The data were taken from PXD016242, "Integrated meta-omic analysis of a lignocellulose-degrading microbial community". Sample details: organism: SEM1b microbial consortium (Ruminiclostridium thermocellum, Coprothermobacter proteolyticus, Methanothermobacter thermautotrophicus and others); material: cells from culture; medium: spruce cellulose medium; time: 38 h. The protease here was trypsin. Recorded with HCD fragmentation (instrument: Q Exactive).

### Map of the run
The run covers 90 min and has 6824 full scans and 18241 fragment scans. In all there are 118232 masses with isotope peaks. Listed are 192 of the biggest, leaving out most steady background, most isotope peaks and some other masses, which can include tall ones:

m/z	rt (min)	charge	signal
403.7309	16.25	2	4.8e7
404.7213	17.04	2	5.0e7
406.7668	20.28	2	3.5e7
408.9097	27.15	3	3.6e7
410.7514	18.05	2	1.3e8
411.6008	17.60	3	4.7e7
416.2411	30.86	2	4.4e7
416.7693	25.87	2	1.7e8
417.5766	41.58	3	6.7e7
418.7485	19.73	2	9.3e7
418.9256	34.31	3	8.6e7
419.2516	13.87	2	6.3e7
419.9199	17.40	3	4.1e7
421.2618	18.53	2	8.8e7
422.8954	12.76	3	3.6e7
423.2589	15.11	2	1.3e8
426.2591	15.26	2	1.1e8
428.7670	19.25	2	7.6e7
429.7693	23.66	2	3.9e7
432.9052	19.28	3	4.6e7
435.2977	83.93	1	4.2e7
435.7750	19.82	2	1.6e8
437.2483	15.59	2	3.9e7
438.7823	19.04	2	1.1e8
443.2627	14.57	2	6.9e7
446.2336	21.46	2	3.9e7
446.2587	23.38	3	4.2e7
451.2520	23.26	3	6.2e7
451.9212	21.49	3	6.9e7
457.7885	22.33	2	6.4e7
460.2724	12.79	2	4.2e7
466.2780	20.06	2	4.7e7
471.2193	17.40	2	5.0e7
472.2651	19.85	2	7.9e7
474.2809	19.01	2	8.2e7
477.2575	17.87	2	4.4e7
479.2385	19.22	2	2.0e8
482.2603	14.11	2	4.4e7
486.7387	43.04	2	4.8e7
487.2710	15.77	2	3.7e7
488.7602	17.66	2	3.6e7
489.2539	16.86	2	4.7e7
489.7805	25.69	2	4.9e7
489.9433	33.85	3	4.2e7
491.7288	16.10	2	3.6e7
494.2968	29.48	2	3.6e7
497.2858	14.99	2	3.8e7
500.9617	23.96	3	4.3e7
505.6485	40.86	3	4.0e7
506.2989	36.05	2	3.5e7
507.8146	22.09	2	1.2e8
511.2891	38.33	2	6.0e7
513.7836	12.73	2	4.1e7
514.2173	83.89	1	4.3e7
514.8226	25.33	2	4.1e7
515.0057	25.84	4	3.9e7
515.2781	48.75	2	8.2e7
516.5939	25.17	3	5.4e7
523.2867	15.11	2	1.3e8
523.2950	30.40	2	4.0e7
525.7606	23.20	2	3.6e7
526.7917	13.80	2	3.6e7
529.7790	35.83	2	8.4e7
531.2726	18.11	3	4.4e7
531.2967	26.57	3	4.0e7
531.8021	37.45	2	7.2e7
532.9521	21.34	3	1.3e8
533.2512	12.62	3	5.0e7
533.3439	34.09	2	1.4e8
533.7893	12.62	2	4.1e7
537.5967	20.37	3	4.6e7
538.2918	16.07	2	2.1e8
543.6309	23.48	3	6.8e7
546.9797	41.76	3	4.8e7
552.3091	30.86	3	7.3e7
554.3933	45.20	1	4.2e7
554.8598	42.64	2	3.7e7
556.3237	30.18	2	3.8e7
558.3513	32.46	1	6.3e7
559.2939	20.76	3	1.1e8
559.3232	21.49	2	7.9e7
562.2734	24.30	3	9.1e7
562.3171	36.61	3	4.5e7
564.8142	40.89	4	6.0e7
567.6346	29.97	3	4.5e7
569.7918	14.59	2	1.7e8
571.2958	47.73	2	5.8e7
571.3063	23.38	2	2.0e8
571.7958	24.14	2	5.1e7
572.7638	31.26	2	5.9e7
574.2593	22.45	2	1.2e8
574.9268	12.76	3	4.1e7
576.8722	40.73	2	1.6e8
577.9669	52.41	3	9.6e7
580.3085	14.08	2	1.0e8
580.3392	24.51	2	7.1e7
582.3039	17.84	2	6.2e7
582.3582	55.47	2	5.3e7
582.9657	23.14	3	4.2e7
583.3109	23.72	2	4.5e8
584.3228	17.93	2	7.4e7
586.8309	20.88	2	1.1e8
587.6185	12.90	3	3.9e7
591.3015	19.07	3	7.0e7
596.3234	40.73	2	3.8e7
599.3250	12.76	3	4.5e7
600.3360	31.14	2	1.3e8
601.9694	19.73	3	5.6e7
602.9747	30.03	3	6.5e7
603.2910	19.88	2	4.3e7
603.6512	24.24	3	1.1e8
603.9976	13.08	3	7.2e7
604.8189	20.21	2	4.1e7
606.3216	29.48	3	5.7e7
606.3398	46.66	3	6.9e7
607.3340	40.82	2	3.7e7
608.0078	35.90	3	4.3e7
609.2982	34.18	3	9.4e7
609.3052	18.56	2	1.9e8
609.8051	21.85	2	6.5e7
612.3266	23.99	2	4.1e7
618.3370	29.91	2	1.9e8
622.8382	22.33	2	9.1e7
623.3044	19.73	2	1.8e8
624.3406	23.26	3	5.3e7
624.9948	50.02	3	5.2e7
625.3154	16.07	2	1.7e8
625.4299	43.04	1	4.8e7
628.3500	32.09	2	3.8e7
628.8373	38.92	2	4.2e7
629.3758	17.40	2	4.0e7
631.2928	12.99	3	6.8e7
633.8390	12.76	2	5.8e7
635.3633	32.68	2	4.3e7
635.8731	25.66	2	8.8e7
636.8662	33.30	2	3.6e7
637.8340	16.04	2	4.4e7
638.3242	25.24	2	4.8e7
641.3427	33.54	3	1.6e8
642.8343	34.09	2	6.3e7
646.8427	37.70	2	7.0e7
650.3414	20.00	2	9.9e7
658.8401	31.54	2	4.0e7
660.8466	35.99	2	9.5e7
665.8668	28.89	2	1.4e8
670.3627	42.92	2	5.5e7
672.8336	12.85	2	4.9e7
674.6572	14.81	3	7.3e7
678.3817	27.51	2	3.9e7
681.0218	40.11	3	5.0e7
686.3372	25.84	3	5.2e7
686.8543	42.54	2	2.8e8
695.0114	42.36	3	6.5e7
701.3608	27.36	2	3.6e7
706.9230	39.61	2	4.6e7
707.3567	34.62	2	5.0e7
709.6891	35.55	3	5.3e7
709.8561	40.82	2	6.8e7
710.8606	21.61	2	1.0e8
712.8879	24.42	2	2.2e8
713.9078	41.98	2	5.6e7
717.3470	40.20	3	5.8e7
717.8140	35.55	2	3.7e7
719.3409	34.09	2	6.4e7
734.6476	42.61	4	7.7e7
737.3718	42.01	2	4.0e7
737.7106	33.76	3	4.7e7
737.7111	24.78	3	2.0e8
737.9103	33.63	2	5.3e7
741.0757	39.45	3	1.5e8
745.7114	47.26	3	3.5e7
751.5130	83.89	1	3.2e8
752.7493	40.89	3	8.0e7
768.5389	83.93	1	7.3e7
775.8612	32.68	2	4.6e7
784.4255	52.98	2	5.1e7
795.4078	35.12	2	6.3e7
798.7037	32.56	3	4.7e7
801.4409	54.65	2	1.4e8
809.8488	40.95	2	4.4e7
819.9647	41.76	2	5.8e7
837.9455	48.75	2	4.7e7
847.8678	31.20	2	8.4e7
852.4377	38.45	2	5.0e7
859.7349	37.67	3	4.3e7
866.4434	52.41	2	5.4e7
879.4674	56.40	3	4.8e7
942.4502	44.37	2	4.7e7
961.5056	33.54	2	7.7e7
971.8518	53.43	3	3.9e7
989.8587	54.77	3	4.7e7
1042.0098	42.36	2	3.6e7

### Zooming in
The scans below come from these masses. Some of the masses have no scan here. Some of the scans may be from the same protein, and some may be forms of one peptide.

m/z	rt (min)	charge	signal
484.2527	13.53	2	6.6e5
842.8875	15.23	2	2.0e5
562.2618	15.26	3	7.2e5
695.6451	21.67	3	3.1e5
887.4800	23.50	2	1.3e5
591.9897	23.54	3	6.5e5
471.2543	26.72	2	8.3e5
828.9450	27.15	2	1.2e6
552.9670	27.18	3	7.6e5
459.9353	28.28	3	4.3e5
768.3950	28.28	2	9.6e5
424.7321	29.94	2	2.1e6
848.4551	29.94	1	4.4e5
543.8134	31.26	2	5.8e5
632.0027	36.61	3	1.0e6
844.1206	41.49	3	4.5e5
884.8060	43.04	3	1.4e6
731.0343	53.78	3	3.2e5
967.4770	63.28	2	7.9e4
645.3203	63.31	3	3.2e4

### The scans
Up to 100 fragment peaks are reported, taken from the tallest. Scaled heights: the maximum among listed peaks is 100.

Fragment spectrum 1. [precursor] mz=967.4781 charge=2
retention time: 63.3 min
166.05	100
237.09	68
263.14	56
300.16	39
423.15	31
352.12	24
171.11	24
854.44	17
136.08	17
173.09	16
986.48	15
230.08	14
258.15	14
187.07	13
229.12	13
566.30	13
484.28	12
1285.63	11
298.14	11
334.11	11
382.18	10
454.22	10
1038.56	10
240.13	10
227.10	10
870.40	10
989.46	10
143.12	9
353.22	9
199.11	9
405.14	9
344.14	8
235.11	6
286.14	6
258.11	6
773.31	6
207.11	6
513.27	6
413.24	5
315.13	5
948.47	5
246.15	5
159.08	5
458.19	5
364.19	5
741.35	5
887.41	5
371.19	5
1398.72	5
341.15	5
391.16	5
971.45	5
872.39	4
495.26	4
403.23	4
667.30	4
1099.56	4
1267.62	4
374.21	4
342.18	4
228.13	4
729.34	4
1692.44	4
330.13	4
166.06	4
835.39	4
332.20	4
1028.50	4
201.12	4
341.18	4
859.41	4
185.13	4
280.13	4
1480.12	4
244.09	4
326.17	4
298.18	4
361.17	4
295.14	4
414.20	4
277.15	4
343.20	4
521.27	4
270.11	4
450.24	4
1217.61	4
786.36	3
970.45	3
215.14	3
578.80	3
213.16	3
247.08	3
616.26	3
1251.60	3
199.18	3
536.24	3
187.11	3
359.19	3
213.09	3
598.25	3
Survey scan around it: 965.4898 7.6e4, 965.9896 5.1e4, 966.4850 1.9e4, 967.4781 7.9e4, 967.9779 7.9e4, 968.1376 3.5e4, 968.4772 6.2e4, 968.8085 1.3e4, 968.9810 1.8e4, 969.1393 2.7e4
Marked peaks: 166.05 (y1); 237.09 (y2); 352.12 (y3); 423.15 (y4); 536.24 (y5); 835.39 (y8); 948.47 (y9); 171.11 (b2); 258.15 (b3); 887.41 (b9); 986.48 (b10); 1099.56 (b11); 1285.63 (b13); 1398.72 (b14); 173.09 (y2-CH4SO); 334.11 (y3-H2O); 405.14 (y4-H2O); 240.13 (b3-H2O); 353.22 (b4-H2O); 1267.62 (b13-H2O); 143.12 (a2); 859.41 (a9); 159.08 (internal AS); 185.13 (internal IA); 187.07 (internal GE); 201.12 (internal SI); 213.16 (internal VI); 229.12 (internal EV); 230.08 (internal ND); 258.11 (internal ADA); 300.16 (internal IGE); 344.14 (internal DEV); 359.19 (internal ASIS); 371.19 (internal IADA); 413.24 (internal IGEL); 458.19 (internal NDEV)
Suggested sequence: VASISANDEVIGELIADAM[Oxidation] (prob. 0.99)
Source protein: Chaperonin GroEL (groEL, P48212, Acetivibrio thermocellus)

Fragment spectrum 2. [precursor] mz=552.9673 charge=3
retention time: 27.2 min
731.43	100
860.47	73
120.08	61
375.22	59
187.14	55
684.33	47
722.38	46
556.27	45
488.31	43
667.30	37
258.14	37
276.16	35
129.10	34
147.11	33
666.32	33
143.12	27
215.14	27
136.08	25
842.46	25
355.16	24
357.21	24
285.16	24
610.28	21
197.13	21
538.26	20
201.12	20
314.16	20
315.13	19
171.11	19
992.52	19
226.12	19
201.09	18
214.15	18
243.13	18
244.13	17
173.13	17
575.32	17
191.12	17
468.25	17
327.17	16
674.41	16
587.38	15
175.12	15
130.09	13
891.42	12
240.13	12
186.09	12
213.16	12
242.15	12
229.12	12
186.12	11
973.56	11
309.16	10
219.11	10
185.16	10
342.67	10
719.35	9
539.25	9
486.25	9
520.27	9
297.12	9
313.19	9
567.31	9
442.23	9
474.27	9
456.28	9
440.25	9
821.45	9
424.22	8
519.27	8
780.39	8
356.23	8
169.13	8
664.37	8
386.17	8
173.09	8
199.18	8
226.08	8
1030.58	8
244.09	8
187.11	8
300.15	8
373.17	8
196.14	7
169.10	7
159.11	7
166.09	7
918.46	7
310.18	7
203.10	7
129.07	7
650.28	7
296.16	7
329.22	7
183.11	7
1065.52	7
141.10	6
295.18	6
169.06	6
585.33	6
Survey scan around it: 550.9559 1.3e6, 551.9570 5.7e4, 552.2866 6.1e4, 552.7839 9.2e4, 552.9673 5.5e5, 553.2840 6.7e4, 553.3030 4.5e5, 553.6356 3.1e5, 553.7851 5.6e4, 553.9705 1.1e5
Marked peaks: 147.11 (y1); 276.16 (y2); 375.22 (y3); 488.31 (y4); 587.38 (y5); 674.41 (y6); 731.43 (y7); 860.47 (y8); 973.56 (y9); 1030.58 (y10); 242.15 (b2); 313.19 (b3); 442.23 (b4); 556.27 (b5); 684.33 (b7); 129.10 (y1-H2O); 130.09 (y1-NH3); 258.14 (y2-H2O); 357.21 (y3-H2O); 842.46 (y8-H2O); 295.18 (b3-H2O); 296.16 (b3-NH3); 424.22 (b4-H2O); 538.26 (b5-H2O); 539.25 (b5-NH3); 610.28 (b6-NH3); 666.32 (b7-H2O); 667.30 (b7-NH3); 780.39 (b8-NH3); 214.15 (a2); 129.07 (internal AG); 143.12 (internal GL-CO); 159.11 (internal SV-CO); 169.10 (internal SV-H2O); 171.11 (internal GL); 173.09 (internal AE-CO); 185.16 (internal VI-CO); 186.09 (internal NA); 187.11 (internal SV); 201.09 (internal AE); 201.12 (internal VE-CO); 213.16 (internal VI); 215.14 (internal LE-CO); 226.08 (internal EN-H2O); 226.12 (internal GSV-H2O); 229.12 (internal VE); 243.13 (internal LE); 244.09 (internal EN); 244.13 (internal GSV); 297.12 (internal AEN-H2O); 300.15 (internal GLE); 315.13 (internal AEN); 373.17 (internal EGSV); 386.17 (internal AENA)
Suggested sequence: QIAENAGLEGSVIVEK (prob. 0.99)
Source protein: Chaperonin GroEL (groEL, P48212, Acetivibrio thermocellus)

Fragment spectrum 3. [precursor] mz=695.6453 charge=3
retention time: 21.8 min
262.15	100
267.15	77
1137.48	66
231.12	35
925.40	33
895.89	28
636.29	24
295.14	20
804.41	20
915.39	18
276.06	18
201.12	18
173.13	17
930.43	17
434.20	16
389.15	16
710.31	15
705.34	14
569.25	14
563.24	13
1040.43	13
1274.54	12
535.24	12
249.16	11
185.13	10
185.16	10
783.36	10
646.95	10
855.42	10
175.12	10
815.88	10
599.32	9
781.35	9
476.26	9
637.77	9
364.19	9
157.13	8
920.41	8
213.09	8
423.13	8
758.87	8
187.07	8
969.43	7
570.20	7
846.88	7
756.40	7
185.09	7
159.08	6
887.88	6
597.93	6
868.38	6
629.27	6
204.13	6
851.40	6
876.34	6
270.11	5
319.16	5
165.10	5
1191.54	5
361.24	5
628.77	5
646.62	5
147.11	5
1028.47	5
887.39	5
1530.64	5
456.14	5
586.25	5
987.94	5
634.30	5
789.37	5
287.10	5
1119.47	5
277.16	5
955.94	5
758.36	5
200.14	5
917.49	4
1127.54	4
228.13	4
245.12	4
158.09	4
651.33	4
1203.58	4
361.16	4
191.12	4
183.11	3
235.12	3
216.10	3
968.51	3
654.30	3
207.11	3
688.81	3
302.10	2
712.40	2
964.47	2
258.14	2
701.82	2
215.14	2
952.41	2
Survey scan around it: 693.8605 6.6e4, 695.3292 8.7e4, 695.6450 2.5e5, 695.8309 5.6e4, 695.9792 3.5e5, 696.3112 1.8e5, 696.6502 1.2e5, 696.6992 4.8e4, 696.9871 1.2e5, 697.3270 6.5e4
Marked peaks: 175.12 (y1); 262.15 (y2); 434.20 (y4); 563.24 (y5); 710.31 (y6); 781.35 (y7); 868.38 (y8); 925.40 (y9); 1040.43 (y10); 1137.48 (y11); 569.25 (y11^2); 1274.54 (y12); 637.77 (y12^2); 701.82 (y13^2); 758.36 (y14^2); 815.88 (y15^2); 895.89 (y16^2); 969.43 (y17^2); 646.62 (y17^3); 295.14 (b2); 570.20 (b4); 158.09 (y1-NH3); 245.12 (y2-NH3); 1119.47 (y11-H2O); 628.77 (y12-H2O^2); 887.39 (y16-NH3^2); 930.43 (b7-H2O); 1028.47 (b8-NH3); 267.15 (a2); 159.08 (internal SA); 185.09 (internal PD-CO); 187.07 (internal EG); 213.09 (internal PD); 216.10 (internal GSA); 235.12 (internal HP); 270.11 (internal PDG); 276.06 (internal C[Carbamidomethyl]D); 302.10 (internal EGD); 389.15 (internal C[Carbamidomethyl]DI); 423.13 (internal FC[Carbamidomethyl]D); 629.27 (y12-H2O^2+i); 646.95 (y17^3+i); 758.87 (y14^2+i); 887.88 (y16-NH3^2+i)
Suggested sequence: FFC[Carbamidomethyl]DIKHPDGSAFEGDSR (prob. 0.99)
Source protein: Glutamine synthetase (Cthe_0202, A3DBW4, Acetivibrio thermocellus)

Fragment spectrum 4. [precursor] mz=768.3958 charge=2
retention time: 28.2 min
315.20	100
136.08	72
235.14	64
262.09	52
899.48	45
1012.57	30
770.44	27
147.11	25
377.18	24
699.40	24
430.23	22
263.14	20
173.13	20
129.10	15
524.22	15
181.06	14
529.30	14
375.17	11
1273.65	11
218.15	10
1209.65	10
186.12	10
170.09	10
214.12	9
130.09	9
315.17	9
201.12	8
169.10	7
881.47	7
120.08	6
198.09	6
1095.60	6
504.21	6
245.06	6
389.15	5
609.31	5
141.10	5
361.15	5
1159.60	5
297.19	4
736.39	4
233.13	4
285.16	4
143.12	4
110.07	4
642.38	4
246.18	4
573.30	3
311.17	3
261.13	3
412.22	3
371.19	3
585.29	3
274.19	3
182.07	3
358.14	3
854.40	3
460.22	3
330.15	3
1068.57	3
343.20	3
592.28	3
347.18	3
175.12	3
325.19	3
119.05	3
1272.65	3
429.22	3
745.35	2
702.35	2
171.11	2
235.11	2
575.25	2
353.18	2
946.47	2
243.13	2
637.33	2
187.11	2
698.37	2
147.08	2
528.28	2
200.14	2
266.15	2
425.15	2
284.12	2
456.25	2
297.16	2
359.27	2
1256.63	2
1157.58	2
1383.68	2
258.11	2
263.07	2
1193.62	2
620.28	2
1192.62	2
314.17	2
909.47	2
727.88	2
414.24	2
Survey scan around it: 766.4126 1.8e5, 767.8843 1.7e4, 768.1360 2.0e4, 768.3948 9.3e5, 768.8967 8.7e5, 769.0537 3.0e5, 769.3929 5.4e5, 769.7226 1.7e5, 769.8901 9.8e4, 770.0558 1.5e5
Marked peaks: 147.11 (y1); 218.15 (y2); 315.20 (y3); 430.23 (y4); 529.30 (y5); 642.38 (y6); 699.40 (y7); 770.44 (y8); 899.48 (y9); 1012.57 (y10); 1159.60 (y11); 1273.65 (y12); 637.33 (y12^2); 263.14 (b2); 377.18 (b3); 524.22 (b4); 129.10 (y1-H2O); 130.09 (y1-NH3); 200.14 (y2-H2O); 201.12 (y2-NH3); 297.19 (y3-H2O); 412.22 (y4-H2O); 881.47 (y9-H2O); 1095.60 (y11-CH4SO); 1209.65 (y12-CH4SO); 1256.63 (y12-NH3); 460.22 (b4-CH4SO); 573.30 (b5-CH4SO); 620.28 (b5-NH3); 702.35 (b6-CH4SO); 1157.58 (b11-CH4SO); 235.14 (a2); 736.39 (precursor-CH4SO^2); 141.10 (internal PA-CO); 143.12 (internal GI-CO); 169.10 (internal PA); 171.11 (internal GI); 186.12 (internal VN-CO); 214.12 (internal VN); 233.13 (internal M[Oxidation]I-CO); 243.13 (internal IE); 258.11 (internal EAG); 261.13 (internal M[Oxidation]I); 262.09 (internal NM[Oxidation]); 284.12 (internal DPA); 314.17 (internal IEA); 361.15 (internal VNM[Oxidation]); 371.19 (internal IEAG); 375.17 (internal NM[Oxidation]I); 504.21 (internal NM[Oxidation]IE); 136.08 (Y immonium)
Suggested sequence: YVNM[Oxidation]IEAGIVDPAK (prob. 0.99)
Source protein: Chaperonin GroEL (groEL, P48212, Acetivibrio thermocellus)

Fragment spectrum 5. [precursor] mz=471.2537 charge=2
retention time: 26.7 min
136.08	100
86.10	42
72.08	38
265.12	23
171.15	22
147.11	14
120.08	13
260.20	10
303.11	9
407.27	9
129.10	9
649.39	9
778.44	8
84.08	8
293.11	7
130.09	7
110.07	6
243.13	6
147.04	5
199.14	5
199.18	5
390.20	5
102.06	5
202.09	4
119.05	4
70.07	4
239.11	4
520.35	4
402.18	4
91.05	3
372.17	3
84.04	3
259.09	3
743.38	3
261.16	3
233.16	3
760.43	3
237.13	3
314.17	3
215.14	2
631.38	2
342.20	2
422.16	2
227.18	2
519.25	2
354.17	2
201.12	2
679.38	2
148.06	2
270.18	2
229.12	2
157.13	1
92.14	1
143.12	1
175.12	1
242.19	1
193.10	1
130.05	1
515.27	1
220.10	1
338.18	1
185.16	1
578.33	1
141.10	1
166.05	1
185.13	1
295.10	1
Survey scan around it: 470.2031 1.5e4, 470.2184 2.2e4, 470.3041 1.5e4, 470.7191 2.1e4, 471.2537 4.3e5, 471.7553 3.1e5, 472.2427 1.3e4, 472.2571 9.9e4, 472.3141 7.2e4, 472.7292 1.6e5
Marked peaks: 147.11 (y1); 260.20 (y2); 407.27 (y3); 520.35 (y4); 649.39 (y5); 778.44 (y6); 293.11 (b2); 422.16 (b3); 129.10 (y1-H2O); 130.09 (y1-NH3); 242.19 (y2-H2O); 631.38 (y5-H2O); 760.43 (y6-H2O); 265.12 (a2); 215.14 (internal EI-CO); 233.16 (internal IF-CO); 243.13 (internal EI); 259.09 (internal EE); 261.16 (internal IF); 354.17 (internal EEI-H2O); 372.17 (internal EEI); 390.20 (internal EIF); 519.25 (internal EEIF); 84.04 (E-H2O immonium); 84.08 (K-NH3 immonium); 86.10 (L/I immonium); 102.06 (E immonium); 120.08 (F immonium); 136.08 (Y immonium)
Suggested sequence: YEEIFLK (prob. 0.99)
Source protein: Probable tRNA sulfurtransferase (thiI, L7VJP2, Thermoclostridium stercorarium)

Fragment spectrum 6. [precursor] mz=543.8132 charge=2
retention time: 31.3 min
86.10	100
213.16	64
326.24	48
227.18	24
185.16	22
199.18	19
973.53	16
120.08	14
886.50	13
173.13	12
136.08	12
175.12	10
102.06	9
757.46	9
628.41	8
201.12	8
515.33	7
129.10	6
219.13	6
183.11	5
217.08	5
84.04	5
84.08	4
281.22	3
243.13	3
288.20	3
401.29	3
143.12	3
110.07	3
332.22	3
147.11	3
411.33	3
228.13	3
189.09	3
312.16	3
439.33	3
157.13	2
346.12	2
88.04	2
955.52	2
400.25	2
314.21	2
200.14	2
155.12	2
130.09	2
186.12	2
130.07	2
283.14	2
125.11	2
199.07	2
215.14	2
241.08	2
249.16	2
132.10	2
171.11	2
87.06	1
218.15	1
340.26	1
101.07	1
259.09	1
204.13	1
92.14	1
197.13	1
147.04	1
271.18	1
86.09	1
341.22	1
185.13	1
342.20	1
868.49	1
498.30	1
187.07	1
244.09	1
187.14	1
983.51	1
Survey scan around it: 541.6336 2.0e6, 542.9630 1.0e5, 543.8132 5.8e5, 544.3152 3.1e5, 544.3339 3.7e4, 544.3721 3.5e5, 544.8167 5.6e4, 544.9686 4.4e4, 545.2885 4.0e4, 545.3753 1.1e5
Marked peaks: 175.12 (y1); 288.20 (y2); 401.29 (y3); 515.33 (y4); 628.41 (y5); 757.46 (y6); 886.50 (y7); 973.53 (y8); 201.12 (b2); 271.18 (y2-NH3); 498.30 (y4-NH3); 868.49 (y7-H2O); 955.52 (y8-H2O); 183.11 (b2-H2O); 312.16 (b3-H2O); 173.13 (a2); 341.22 (internal LNL); 346.12 (internal SEE); 84.04 (E-H2O immonium); 86.10 (L/I immonium); 87.06 (N immonium); 102.06 (E immonium)
Suggested sequence: LSEELNLLR (prob. 0.99)
Source protein: MotA/TolQ/ExbB proton channel domain-containing protein (Cthe_0320, A3DC79, Acetivibrio thermocellus)

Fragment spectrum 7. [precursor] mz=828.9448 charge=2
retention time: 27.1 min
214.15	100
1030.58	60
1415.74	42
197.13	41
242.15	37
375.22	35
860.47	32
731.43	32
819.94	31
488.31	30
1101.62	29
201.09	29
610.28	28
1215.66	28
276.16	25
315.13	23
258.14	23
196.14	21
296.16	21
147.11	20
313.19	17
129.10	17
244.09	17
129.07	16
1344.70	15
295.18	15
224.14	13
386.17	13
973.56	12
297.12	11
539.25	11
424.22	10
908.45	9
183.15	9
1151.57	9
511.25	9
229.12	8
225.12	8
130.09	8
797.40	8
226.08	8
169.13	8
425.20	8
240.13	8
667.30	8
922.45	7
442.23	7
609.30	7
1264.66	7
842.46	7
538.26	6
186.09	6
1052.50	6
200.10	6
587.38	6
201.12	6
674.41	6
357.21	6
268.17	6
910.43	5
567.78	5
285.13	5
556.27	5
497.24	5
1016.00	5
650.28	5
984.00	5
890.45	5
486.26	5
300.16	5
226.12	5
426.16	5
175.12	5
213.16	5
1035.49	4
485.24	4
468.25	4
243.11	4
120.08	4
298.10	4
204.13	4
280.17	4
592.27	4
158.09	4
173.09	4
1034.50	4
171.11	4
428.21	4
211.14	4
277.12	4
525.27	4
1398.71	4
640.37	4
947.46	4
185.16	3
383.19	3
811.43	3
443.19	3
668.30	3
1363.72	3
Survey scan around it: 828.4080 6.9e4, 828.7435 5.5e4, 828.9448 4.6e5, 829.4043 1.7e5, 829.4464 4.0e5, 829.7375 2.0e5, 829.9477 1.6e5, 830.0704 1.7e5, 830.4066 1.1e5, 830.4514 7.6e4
Same neutral mass as scan 2, in a different charge state and at about the same time. Recurring here: that scan's y3, y4, y5, y6, y7, y8, y9 and y10.
Marked peaks: 147.11 (y1); 276.16 (y2); 375.22 (y3); 488.31 (y4); 587.38 (y5); 674.41 (y6); 731.43 (y7); 860.47 (y8); 973.56 (y9); 1030.58 (y10); 1101.62 (y11); 1215.66 (y12); 1344.70 (y13); 1415.74 (y14); 242.15 (b2); 313.19 (b3); 442.23 (b4); 556.27 (b5); 129.10 (y1-H2O); 130.09 (y1-NH3); 258.14 (y2-H2O); 357.21 (y3-H2O); 842.46 (y8-H2O); 1398.71 (y14-NH3); 224.14 (b2-H2O); 225.12 (b2-NH3); 295.18 (b3-H2O); 296.16 (b3-NH3); 424.22 (b4-H2O); 425.20 (b4-NH3); 538.26 (b5-H2O); 539.25 (b5-NH3); 609.30 (b6-H2O); 610.28 (b6-NH3); 667.30 (b7-NH3); 908.45 (b9-H2O); 1052.50 (b11-H2O); 1151.57 (b12-H2O); 1264.66 (b13-H2O); 1363.72 (b14-H2O); 214.15 (a2); 819.94 (precursor-H2O^2); 129.07 (internal AG); 158.09 (internal NA-CO); 171.11 (internal GL); 173.09 (internal AE-CO); 185.16 (internal VI-CO); 186.09 (internal NA); 201.09 (internal AE); 201.12 (internal VE-CO); 213.16 (internal VI); 226.08 (internal EN-H2O); 229.12 (internal VE); 243.11 (internal NAG); 244.09 (internal EN); 297.12 (internal AEN-H2O); 300.16 (internal GLE); 315.13 (internal AEN); 386.17 (internal AENA); 428.21 (internal IAEN)
Suggested sequence: QIAENAGLEGSVIVEK (prob. 0.99)
Source protein: Chaperonin GroEL (groEL, P48212, Acetivibrio thermocellus)

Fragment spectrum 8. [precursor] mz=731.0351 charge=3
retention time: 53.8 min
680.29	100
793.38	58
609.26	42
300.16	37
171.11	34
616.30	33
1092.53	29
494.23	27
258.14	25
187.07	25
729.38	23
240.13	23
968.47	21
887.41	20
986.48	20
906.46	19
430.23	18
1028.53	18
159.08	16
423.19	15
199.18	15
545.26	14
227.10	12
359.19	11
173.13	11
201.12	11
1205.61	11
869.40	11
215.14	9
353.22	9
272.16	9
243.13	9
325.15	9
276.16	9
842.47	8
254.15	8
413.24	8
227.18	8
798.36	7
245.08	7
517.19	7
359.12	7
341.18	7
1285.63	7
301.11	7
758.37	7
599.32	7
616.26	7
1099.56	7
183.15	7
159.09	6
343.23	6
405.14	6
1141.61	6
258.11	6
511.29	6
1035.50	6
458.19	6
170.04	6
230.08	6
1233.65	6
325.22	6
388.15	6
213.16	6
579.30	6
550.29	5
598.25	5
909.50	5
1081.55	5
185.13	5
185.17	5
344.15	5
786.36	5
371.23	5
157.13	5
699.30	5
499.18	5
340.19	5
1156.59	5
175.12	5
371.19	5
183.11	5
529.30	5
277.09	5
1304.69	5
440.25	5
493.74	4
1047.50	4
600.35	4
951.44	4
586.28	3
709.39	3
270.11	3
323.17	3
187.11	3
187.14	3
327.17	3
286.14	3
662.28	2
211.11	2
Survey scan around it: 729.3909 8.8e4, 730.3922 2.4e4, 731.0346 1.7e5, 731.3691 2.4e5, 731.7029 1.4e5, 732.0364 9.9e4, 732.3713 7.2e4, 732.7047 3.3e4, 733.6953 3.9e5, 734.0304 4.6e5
Compared with scan 1, this peptide measures about 257.14 Da heavier. Recurring here: that scan's b2, b3, b9, b10, b11 and b13. Moved by the same mass: scan 1's y1 to 423.19 (y3 here), y2 to 494.23 (y4 here), y3 to 609.26 (y5 here), y4 to 680.29 (y6 here), y5 to 793.38 (y7 here).
Marked peaks: 276.16 (y2); 423.19 (y3); 494.23 (y4); 609.26 (y5); 680.29 (y6); 793.38 (y7); 906.46 (y8); 1035.50 (y9); 1092.53 (y10); 1205.61 (y11); 1304.69 (y12); 171.11 (b2); 258.14 (b3); 371.23 (b4); 529.30 (b6); 758.37 (b8); 887.41 (b9); 986.48 (b10); 1099.56 (b11); 1156.59 (b12); 1285.63 (b13); 359.19 (y3-CH4SO); 430.23 (y4-CH4SO); 545.26 (y5-CH4SO); 616.30 (y6-CH4SO); 662.28 (y6-H2O); 729.38 (y7-CH4SO); 842.47 (y8-CH4SO); 1028.53 (y10-CH4SO); 1141.61 (y11-CH4SO); 240.13 (b3-H2O); 353.22 (b4-H2O); 440.25 (b5-H2O); 511.29 (b6-H2O); 869.40 (b9-H2O); 968.47 (b10-H2O); 1081.55 (b11-H2O); 343.23 (a4); 157.13 (internal IA-CO); 159.08 (internal AS); 173.13 (internal SI-CO); 183.11 (internal SI-H2O); 185.13 (internal IA); 185.17 (internal VI-CO); 187.07 (internal GE); 199.18 (internal LI-CO); 201.12 (internal SI); 213.16 (internal VI); 215.14 (internal EL-CO); 227.18 (internal LI); 230.08 (internal ND); 243.13 (internal EL); 245.08 (internal DE); 254.15 (internal ASI-H2O); 258.11 (internal ADA); 272.16 (internal ASI); 277.09 (internal M[Oxidation]E); 300.16 (internal IGE); 301.11 (internal AND); 344.15 (internal DEV); 359.12 (internal NDE); 371.19 (internal IADA); 388.15 (internal SAND); 405.14 (internal ADAM[Oxidation]); 413.24 (internal IGEL); 458.19 (internal NDEV)
Suggested sequence: VASISANDEVIGELIADAM[Oxidation]EK (prob. 0.99)
Source protein: Chaperonin GroEL (groEL, P48212, Acetivibrio thermocellus)

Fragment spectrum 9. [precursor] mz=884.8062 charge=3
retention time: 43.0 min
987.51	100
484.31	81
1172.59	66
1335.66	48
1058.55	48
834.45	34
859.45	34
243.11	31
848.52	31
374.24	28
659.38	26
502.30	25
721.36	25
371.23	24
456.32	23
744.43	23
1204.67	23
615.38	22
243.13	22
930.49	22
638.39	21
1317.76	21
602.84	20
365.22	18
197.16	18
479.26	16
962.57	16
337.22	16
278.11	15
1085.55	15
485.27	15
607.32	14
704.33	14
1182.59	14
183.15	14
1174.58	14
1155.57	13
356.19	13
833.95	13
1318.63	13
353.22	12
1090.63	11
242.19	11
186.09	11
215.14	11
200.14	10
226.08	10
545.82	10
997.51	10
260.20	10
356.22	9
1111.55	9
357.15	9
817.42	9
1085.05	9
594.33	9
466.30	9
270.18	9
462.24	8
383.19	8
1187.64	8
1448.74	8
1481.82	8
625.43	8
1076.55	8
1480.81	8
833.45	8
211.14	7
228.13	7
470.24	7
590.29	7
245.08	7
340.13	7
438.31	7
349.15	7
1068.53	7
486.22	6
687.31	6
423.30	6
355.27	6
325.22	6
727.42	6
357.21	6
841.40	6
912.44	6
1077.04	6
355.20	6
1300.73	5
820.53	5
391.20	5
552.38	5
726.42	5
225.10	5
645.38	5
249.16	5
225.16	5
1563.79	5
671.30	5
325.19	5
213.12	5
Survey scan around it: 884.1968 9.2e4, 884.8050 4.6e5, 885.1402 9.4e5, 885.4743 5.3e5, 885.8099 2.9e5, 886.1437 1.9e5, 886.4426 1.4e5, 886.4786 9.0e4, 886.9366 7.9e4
Marked peaks: 260.20 (y2); 374.24 (y3); 502.30 (y4); 615.38 (y5); 744.43 (y6); 859.45 (y7); 930.49 (y8); 987.51 (y9); 1058.55 (y10); 1172.59 (y11); 1335.66 (y12); 1448.74 (y13); 1085.05 (y20^2); 242.19 (b2); 371.23 (b3); 484.31 (b4); 638.39 (b6); 848.52 (b8); 962.57 (b9); 1090.63 (b10); 545.82 (b10^2); 1204.67 (b11); 602.84 (b11^2); 1317.76 (b12); 659.38 (b12^2); 1480.81 (b13); 833.45 (b15^2); 357.21 (y3-NH3); 485.27 (y4-NH3); 726.42 (y6-H2O); 1155.57 (y11-NH3); 1318.63 (y12-NH3); 225.16 (b2-NH3); 353.22 (b3-H2O); 466.30 (b4-H2O); 1187.64 (b11-NH3); 594.33 (b11-NH3^2); 1300.73 (b12-NH3); 456.32 (a4); 820.53 (a8); 183.15 (internal LP-CO); 186.09 (internal NA); 200.14 (internal IN-CO); 211.14 (internal LP); 215.14 (internal LE-CO); 228.13 (internal IN); 243.11 (internal NQ); 243.13 (internal LE); 245.08 (internal DE); 278.11 (internal YN); 325.19 (internal PIN); 349.15 (internal YNA); 356.19 (internal INQ); 356.22 (internal LEL); 357.15 (internal NQN); 365.22 (internal LPGP); 391.20 (internal NLY); 462.24 (internal LYNA); 470.24 (internal INQN); 479.26 (internal PGPIN); 486.22 (internal DELQ); 607.32 (internal PGPINQ); 833.95 (b15^2+i); 1085.55 (y20^2+i); 1481.82 (b13+i)
Suggested sequence: KLELPGPINQNLYNAGADELQNIK (prob. 0.99)
Source protein: Glutamine synthetase (Cthe_0202, A3DBW4, Acetivibrio thermocellus)

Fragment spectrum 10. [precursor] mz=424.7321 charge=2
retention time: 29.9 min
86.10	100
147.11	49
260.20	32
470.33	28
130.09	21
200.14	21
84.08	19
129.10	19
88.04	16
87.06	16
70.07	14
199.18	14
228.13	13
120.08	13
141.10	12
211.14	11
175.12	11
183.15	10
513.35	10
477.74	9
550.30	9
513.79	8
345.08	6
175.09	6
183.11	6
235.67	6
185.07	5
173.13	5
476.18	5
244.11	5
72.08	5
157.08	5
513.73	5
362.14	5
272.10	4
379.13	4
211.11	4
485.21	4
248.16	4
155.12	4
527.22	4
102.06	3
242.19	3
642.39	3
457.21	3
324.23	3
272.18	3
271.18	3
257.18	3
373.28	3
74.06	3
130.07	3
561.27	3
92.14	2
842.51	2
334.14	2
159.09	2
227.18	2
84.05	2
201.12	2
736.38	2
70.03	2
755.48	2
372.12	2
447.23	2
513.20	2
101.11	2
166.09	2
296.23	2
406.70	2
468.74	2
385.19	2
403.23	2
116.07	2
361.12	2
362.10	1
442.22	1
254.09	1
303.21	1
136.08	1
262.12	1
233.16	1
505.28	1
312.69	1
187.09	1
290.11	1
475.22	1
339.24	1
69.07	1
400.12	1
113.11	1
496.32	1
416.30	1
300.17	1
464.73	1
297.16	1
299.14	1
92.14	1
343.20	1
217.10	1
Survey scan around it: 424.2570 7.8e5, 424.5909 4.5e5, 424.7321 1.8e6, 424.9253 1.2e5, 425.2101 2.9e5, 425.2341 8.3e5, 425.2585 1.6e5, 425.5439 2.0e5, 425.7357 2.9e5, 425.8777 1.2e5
Marked peaks: 147.11 (y1); 260.20 (y2); 373.28 (y3); 470.33 (y4); 235.67 (y4^2); 228.13 (b2); 379.13 (b3); 476.18 (b4); 129.10 (y1-H2O); 130.09 (y1-NH3); 242.19 (y2-H2O); 211.11 (b2-NH3); 361.12 (b3-H2O); 362.10 (b3-NH3); 87.06 (a1); 200.14 (a2); 183.15 (internal PL-CO); 199.18 (internal LI-CO); 211.14 (internal PL); 227.18 (internal LI); 324.23 (internal PLI); 362.14 (internal LC[Trioxidation]P); 475.22 (internal LC[Trioxidation]PL); 70.07 (P immonium); 84.08 (K-NH3 immonium); 86.10 (L/I immonium); 101.11 (K immonium)
Suggested sequence: NLC[Trioxidation]PLIK (prob. 0.90)
Source protein: Benzoyl-CoA reductase/2-hydroxyglutaryl-CoA dehydratase subunit, BcrC/BadD/HgdB (SAMN05660923_00274, A0A1H2R2I3, Tepidimicrobium xylanilyticum)

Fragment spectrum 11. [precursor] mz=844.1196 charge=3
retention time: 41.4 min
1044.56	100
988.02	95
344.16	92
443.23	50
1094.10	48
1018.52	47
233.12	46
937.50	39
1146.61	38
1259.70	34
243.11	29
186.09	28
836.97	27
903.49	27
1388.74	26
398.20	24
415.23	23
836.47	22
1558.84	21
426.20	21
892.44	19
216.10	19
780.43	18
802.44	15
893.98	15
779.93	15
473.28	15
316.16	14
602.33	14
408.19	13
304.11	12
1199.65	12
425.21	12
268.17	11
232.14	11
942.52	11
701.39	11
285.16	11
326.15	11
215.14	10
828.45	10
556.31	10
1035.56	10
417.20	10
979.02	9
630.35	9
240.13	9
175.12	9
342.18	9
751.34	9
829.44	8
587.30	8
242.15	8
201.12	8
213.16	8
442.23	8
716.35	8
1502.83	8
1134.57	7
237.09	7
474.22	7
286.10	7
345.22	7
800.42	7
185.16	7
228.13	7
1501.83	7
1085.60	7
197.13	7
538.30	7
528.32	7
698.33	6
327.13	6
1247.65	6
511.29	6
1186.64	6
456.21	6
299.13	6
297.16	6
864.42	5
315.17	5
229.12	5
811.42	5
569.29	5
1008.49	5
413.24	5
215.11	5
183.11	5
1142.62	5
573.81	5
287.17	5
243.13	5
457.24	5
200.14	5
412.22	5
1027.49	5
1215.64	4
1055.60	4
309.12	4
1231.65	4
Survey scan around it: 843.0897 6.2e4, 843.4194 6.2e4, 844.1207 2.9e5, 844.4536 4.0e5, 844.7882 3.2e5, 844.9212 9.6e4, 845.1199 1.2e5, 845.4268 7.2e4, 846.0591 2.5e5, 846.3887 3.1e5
Marked peaks: 175.12 (y1); 232.14 (y2); 345.22 (y3); 473.28 (y4); 602.33 (y5); 701.39 (y6); 802.44 (y7); 903.49 (y8); 1018.52 (y9); 1146.61 (y10); 573.81 (y10^2); 1259.70 (y11); 630.35 (y11^2); 1388.74 (y12); 1501.83 (y13); 1558.84 (y14); 779.93 (y14^2); 836.47 (y15^2); 893.98 (y16^2); 937.50 (y17^2); 988.02 (y18^2); 1044.56 (y19^2); 1094.10 (y20^2); 1186.64 (y22^2); 216.10 (b3); 344.16 (b4); 443.23 (b5); 556.31 (b6); 215.11 (y2-NH3); 979.02 (y18-H2O^2); 1035.56 (y19-H2O^2); 326.15 (b4-H2O); 327.13 (b4-NH3); 425.21 (b5-H2O); 426.20 (b5-NH3); 538.30 (b6-H2O); 316.16 (a4); 415.23 (a5); 528.32 (a6); 183.11 (internal TV-H2O); 185.16 (internal VI-CO); 186.09 (internal GQ); 197.13 (internal IT-H2O); 200.14 (internal QV-CO); 201.12 (internal TV); 213.16 (internal VI); 215.14 (internal IT); 228.13 (internal QV); 229.12 (internal DL); 242.15 (internal QL); 243.11 (internal GGQ); 243.13 (internal LE); 285.16 (internal GQV); 286.10 (internal TSD-H2O); 304.11 (internal TSD); 342.18 (internal GGQV); 413.24 (internal LGLE); 417.20 (internal ITSD); 780.43 (y14^2+i); 836.97 (y15^2+i); 1502.83 (y13+i)
Suggested sequence: TGGQVITSDLGLELKDTTVEQLGR (prob. 0.99)
Source protein: Chaperonin GroEL (groEL, P48212, Acetivibrio thermocellus)

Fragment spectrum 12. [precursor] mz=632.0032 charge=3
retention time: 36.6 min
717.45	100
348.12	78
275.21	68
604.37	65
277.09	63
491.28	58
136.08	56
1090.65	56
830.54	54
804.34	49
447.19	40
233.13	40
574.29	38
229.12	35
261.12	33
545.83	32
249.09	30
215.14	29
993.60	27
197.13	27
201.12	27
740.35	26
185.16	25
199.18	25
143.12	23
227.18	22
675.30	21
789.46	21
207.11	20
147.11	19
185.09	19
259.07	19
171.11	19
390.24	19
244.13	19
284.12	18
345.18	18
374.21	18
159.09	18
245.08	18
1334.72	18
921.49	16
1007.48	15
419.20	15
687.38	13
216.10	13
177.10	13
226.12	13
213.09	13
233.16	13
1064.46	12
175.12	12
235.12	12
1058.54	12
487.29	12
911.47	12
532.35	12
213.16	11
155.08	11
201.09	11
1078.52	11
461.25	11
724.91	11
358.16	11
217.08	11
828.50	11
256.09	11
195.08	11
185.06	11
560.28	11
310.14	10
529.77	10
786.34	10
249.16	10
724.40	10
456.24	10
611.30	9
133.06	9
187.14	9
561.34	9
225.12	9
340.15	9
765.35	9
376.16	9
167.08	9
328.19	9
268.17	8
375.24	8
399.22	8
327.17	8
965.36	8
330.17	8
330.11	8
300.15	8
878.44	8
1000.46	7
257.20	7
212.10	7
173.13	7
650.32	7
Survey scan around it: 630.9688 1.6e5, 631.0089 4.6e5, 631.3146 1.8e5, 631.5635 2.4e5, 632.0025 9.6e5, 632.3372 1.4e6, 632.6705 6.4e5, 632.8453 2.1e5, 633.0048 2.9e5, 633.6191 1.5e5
Marked peaks: 147.11 (y1); 275.21 (y2); 390.24 (y3); 491.28 (y4); 604.37 (y5); 717.45 (y6); 830.54 (y7); 993.60 (y8); 1090.65 (y9); 545.83 (y9^2); 1334.72 (y11); 724.40 (y12^2); 277.09 (b2); 348.12 (b3); 447.19 (b4); 560.28 (b5); 675.30 (b6); 804.34 (b7); 1064.46 (b9); 257.20 (y2-H2O); 213.09 (b2-CH4SO); 259.07 (b2-H2O); 284.12 (b3-CH4SO); 330.11 (b3-H2O); 611.30 (b6-CH4SO); 740.35 (b7-CH4SO); 786.34 (b7-H2O); 1000.46 (b9-CH4SO); 249.09 (a2); 419.20 (a4); 143.12 (internal AV-CO); 171.11 (internal AV); 185.16 (internal VL-CO); 187.14 (internal IT-CO); 197.13 (internal IT-H2O); 199.18 (internal IL-CO); 201.09 (internal EA); 201.12 (internal LD-CO); 213.16 (internal VL); 215.14 (internal IT); 217.08 (internal TD); 227.18 (internal IL); 229.12 (internal LD); 233.13 (internal PY-CO); 244.13 (internal DK); 245.08 (internal DE); 261.12 (internal PY); 300.15 (internal EAV); 327.17 (internal TDK-H2O); 328.19 (internal VLD); 330.17 (internal ITD); 340.15 (internal LDE-H2O); 345.18 (internal TDK); 358.16 (internal LDE); 374.21 (internal PYI); 399.22 (internal AVLD); 487.29 (internal PYIL); 136.08 (Y immonium); 724.91 (y12^2+i)
Suggested sequence: M[Oxidation]EAVLDEPYILITDKK (prob. 0.90); else M[Oxidation]EAVLEDPYILITDKK (prob. 0.05)
Source protein: Chaperonin GroEL (groEL, P48212, Acetivibrio thermocellus)

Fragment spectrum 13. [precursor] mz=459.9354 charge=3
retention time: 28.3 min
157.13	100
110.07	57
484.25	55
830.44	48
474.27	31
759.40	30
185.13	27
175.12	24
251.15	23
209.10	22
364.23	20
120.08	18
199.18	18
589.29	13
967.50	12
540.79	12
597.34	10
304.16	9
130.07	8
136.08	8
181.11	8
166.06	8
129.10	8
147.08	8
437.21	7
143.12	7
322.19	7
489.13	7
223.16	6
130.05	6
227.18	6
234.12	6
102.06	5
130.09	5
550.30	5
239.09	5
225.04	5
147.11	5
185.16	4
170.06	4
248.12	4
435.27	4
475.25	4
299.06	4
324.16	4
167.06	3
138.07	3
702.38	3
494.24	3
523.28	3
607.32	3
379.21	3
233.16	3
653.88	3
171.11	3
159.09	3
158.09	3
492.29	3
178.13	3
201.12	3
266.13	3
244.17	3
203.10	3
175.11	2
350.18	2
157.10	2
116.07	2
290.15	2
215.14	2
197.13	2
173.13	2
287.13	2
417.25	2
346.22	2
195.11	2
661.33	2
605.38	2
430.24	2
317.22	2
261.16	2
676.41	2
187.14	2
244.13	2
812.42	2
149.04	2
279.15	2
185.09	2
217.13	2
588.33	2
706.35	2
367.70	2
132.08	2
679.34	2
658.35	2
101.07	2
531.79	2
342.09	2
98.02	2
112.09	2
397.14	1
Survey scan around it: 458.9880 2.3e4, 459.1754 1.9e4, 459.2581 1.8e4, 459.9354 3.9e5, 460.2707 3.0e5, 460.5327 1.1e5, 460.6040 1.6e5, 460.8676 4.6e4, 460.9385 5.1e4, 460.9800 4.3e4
Marked peaks: 175.12 (y1); 304.16 (y2); 417.25 (y3); 474.27 (y4); 589.29 (y5); 702.38 (y6); 759.40 (y7); 830.44 (y8); 967.50 (y9); 484.25 (y9^2); 540.79 (y10^2); 597.34 (y11^2); 653.88 (y12^2); 185.13 (b2); 676.41 (b7); 158.09 (y1-NH3); 287.13 (y2-NH3); 812.42 (y8-H2O); 475.25 (y9-H2O^2); 531.79 (y10-H2O^2); 588.33 (y11-H2O^2); 157.13 (a2); 143.12 (internal GL-CO); 171.11 (internal GL); 181.11 (internal HA-CO); 199.18 (internal LI-CO); 209.10 (internal HA); 223.16 (internal LH-CO); 227.18 (internal LI); 251.15 (internal LH); 266.13 (internal HAG); 322.19 (internal LHA); 364.23 (internal ILH); 379.21 (internal LHAG); 435.27 (internal ILHA); 102.06 (E immonium); 110.07 (H immonium); 112.09 (R-NH3 immonium)
Suggested sequence: ALILHAGLDGIER (prob. 0.99)
Source protein: Glutamine synthetase (Cthe_0202, A3DBW4, Acetivibrio thermocellus)

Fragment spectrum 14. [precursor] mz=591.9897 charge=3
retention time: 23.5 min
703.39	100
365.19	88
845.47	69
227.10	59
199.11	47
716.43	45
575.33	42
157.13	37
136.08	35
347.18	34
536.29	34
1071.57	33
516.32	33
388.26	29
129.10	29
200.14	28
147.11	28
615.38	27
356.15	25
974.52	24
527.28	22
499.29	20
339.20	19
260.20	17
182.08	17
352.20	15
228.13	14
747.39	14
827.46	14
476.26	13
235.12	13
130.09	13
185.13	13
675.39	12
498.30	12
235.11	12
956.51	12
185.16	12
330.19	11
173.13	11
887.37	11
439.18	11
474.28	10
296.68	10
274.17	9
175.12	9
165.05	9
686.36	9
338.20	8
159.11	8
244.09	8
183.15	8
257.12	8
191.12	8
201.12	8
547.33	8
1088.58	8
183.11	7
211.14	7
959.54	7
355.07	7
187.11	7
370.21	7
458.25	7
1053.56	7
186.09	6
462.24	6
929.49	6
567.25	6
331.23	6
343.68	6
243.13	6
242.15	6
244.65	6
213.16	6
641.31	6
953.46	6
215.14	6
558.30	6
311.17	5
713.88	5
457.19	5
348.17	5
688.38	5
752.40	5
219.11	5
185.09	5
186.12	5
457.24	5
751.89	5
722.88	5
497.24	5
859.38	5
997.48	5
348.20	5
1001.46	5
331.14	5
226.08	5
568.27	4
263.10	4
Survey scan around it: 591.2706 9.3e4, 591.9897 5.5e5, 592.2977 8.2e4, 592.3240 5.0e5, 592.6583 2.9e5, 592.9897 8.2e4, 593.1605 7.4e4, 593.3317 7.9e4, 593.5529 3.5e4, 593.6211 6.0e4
Marked peaks: 147.11 (y1); 260.20 (y2); 331.23 (y3); 388.26 (y4); 516.32 (y5); 615.38 (y6); 716.43 (y7); 845.47 (y8); 974.52 (y9); 1071.57 (y10); 536.29 (y10^2); 228.13 (b2); 365.19 (b3); 462.24 (b4); 575.33 (b5); 703.39 (b6); 352.20 (b6^2); 929.49 (b8); 129.10 (y1-H2O); 130.09 (y1-NH3); 499.29 (y5-NH3); 827.46 (y8-H2O); 956.51 (y9-H2O); 1053.56 (y10-H2O); 527.28 (y10-H2O^2); 347.18 (b3-H2O); 348.17 (b3-NH3); 558.30 (b5-NH3); 686.36 (b6-NH3); 343.68 (b6-NH3^2); 200.14 (a2); 547.33 (a5); 675.39 (a6); 157.13 (internal AL-CO); 173.13 (internal TV-CO); 183.11 (internal TV-H2O); 183.15 (internal PL-CO); 185.13 (internal AL); 186.09 (internal QG); 199.11 (internal PE-CO); 201.12 (internal TV); 211.14 (internal PL); 227.10 (internal PE); 235.12 (internal HP); 242.15 (internal LQ); 257.12 (internal QGA); 339.20 (internal PLQ); 348.20 (internal IHP); 356.15 (internal PEE); 370.21 (internal QGAL); 457.19 (internal PEET); 476.26 (internal HPLQ)
Suggested sequence: NIHPLQPEETVQGALK (prob. 0.99)
Source protein: Probable glycine dehydrogenase (decarboxylating) subunit 2 (gcvPB, A0A1H2VI55, Tepidimicrobium xylanilyticum)

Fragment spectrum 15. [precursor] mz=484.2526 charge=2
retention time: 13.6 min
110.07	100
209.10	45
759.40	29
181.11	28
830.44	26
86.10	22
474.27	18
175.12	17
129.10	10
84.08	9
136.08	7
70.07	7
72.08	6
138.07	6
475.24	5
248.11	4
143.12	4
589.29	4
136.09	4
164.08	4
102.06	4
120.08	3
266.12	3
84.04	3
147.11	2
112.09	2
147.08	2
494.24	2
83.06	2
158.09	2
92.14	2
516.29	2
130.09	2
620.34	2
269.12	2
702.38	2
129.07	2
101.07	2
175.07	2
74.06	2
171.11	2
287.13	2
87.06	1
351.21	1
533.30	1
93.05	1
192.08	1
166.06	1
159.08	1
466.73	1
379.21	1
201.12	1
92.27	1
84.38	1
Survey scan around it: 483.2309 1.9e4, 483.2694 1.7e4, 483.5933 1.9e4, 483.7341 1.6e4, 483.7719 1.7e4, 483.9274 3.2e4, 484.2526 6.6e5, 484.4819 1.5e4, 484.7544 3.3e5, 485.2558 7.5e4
Relative to scan 13, this peptide measures about 410.29 Da lighter. Shared peaks include scan 13's y1, y4, y5, y6, y7 and y8. Moved by the same mass: that scan's b7 to 266.12 (b3 here).
Marked peaks: 175.12 (y1); 474.27 (y4); 589.29 (y5); 702.38 (y6); 759.40 (y7); 830.44 (y8); 209.10 (b2); 266.12 (b3); 379.21 (b4); 494.24 (b5); 158.09 (y1-NH3); 287.13 (y2-NH3); 248.11 (b3-H2O); 181.11 (a2); 351.21 (a4); 475.24 (precursor-H2O^2); 101.07 (internal AG-CO); 129.07 (internal AG); 143.12 (internal GL-CO); 171.11 (internal GL); 84.04 (E-H2O immonium); 86.10 (L/I immonium); 102.06 (E immonium); 110.07 (H immonium); 112.09 (R-NH3 immonium)
Suggested sequence: HAGLDGIER (prob. 0.99)
Source protein: Glutamine synthetase (Cthe_0202, A3DBW4, Acetivibrio thermocellus)

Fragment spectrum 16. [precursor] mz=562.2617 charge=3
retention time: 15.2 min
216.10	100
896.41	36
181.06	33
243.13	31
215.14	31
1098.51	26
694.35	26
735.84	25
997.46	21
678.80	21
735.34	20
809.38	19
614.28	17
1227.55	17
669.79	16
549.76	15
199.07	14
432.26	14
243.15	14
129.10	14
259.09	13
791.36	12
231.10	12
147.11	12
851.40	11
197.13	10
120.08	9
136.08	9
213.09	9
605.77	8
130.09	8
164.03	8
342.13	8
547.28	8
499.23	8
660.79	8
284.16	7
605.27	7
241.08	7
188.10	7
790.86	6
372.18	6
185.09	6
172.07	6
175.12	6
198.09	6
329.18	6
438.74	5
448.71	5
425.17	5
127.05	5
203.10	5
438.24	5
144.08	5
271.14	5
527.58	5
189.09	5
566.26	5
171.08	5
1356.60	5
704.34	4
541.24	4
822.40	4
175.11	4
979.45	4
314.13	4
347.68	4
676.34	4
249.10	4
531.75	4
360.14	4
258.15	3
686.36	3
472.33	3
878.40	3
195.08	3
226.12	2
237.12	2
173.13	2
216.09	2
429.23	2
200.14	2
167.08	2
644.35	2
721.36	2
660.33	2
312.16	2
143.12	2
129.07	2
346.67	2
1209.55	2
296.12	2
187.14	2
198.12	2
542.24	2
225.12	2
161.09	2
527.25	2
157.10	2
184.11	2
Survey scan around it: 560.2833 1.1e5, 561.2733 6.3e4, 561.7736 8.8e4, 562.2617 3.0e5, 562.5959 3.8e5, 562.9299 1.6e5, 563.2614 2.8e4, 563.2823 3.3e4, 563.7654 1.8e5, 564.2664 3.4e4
Marked peaks: 147.11 (y1); 432.26 (y3); 547.28 (y4); 694.35 (y5); 347.68 (y5^2); 809.38 (y6); 896.41 (y7); 448.71 (y7^2); 997.46 (y8); 499.23 (y8^2); 1098.51 (y9); 549.76 (y9^2); 1227.55 (y10); 614.28 (y10^2); 1356.60 (y11); 678.80 (y11^2); 735.34 (y12^2); 216.10 (b2); 329.18 (b3); 129.10 (y1-H2O); 130.09 (y1-NH3); 258.15 (y2-H2O); 676.34 (y5-H2O); 791.36 (y6-H2O); 878.40 (y7-H2O); 979.45 (y8-H2O); 541.24 (y9-NH3^2); 1209.55 (y10-H2O); 605.27 (y10-H2O^2); 669.79 (y11-H2O^2); 790.86 (y13-NH3^2); 198.09 (b2-H2O); 199.07 (b2-NH3); 312.16 (b3-NH3); 188.10 (a2); 161.09 (internal TS-CO); 171.08 (internal TS-H2O); 175.11 (internal TT-CO); 185.09 (internal TT-H2O); 189.09 (internal TS); 203.10 (internal TT); 213.09 (internal ET-H2O); 215.14 (internal IE-CO); 225.12 (internal IE-H2O); 231.10 (internal ET); 241.08 (internal EE-H2O); 243.13 (internal IE); 259.09 (internal EE); 342.13 (internal EET-H2O); 360.14 (internal EET); 372.18 (internal IEE); 120.08 (F immonium); 605.77 (y10-H2O^2+i); 735.84 (y12^2+i)
Suggested sequence: SQIEETTSDFDREK (prob. 0.99)
Source protein: Chaperonin GroEL (groEL, P48212, Acetivibrio thermocellus)

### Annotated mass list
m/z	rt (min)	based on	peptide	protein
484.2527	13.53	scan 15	HAGLDGIER	Glutamine synthetase (A3DBW4)
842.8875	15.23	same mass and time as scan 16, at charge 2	SQIEETTSDFDREK	groEL
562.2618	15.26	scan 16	SQIEETTSDFDREK	groEL
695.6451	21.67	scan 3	FFC[Carbamidomethyl]DIKHPDGSAFEGDSR	Glutamine synthetase (A3DBW4)
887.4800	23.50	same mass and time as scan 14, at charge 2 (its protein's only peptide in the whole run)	NIHPLQPEETVQGALK	gcvPB (rests on one peptide)
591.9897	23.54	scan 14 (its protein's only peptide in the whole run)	NIHPLQPEETVQGALK	gcvPB (rests on one peptide)
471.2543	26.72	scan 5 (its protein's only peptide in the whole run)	YEEIFLK	thiI (rests on one peptide)
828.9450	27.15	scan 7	QIAENAGLEGSVIVEK	groEL
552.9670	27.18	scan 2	QIAENAGLEGSVIVEK	groEL
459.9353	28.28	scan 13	ALILHAGLDGIER	Glutamine synthetase (A3DBW4)
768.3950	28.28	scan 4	YVNM[Oxidation]IEAGIVDPAK	groEL
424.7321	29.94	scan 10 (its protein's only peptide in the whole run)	NLC[Trioxidation]PLIK	Benzoyl-CoA reductase/2-hydroxyglutaryl-CoA dehydratase subunit, BcrC/BadD/HgdB (A0A1H2R2I3) (rests on one peptide)
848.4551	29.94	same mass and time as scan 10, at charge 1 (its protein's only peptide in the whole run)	NLC[Trioxidation]PLIK	Benzoyl-CoA reductase/2-hydroxyglutaryl-CoA dehydratase subunit, BcrC/BadD/HgdB (A0A1H2R2I3) (rests on one peptide)
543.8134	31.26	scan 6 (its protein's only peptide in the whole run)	LSEELNLLR	MotA/TolQ/ExbB proton channel domain-containing protein (A3DC79) (rests on one peptide)
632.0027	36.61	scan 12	M[Oxidation]EAVLDEPYILITDKK	groEL
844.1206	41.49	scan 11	TGGQVITSDLGLELKDTTVEQLGR	groEL
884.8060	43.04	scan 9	KLELPGPINQNLYNAGADELQNIK	Glutamine synthetase (A3DBW4)
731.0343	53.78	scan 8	VASISANDEVIGELIADAM[Oxidation]EK	groEL
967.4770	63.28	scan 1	VASISANDEVIGELIADAM[Oxidation]	groEL
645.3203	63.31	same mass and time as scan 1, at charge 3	VASISANDEVIGELIADAM[Oxidation]	groEL

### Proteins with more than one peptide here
- Scans 1, 2, 4, 7, 8, 11, 12 and 16: 7 peptides of Chaperonin GroEL (groEL, P48212, Acetivibrio thermocellus). These scans cover residues 146-166, 209-224, 294-317, 349-362, 452-467 and 484-497 of its 541 residues.
- Scans 3, 9, 13 and 15: 4 peptides of Glutamine synthetase (Cthe_0202, A3DBW4, Acetivibrio thermocellus). These scans cover residues 93-110 and 344-380 of its 440 residues.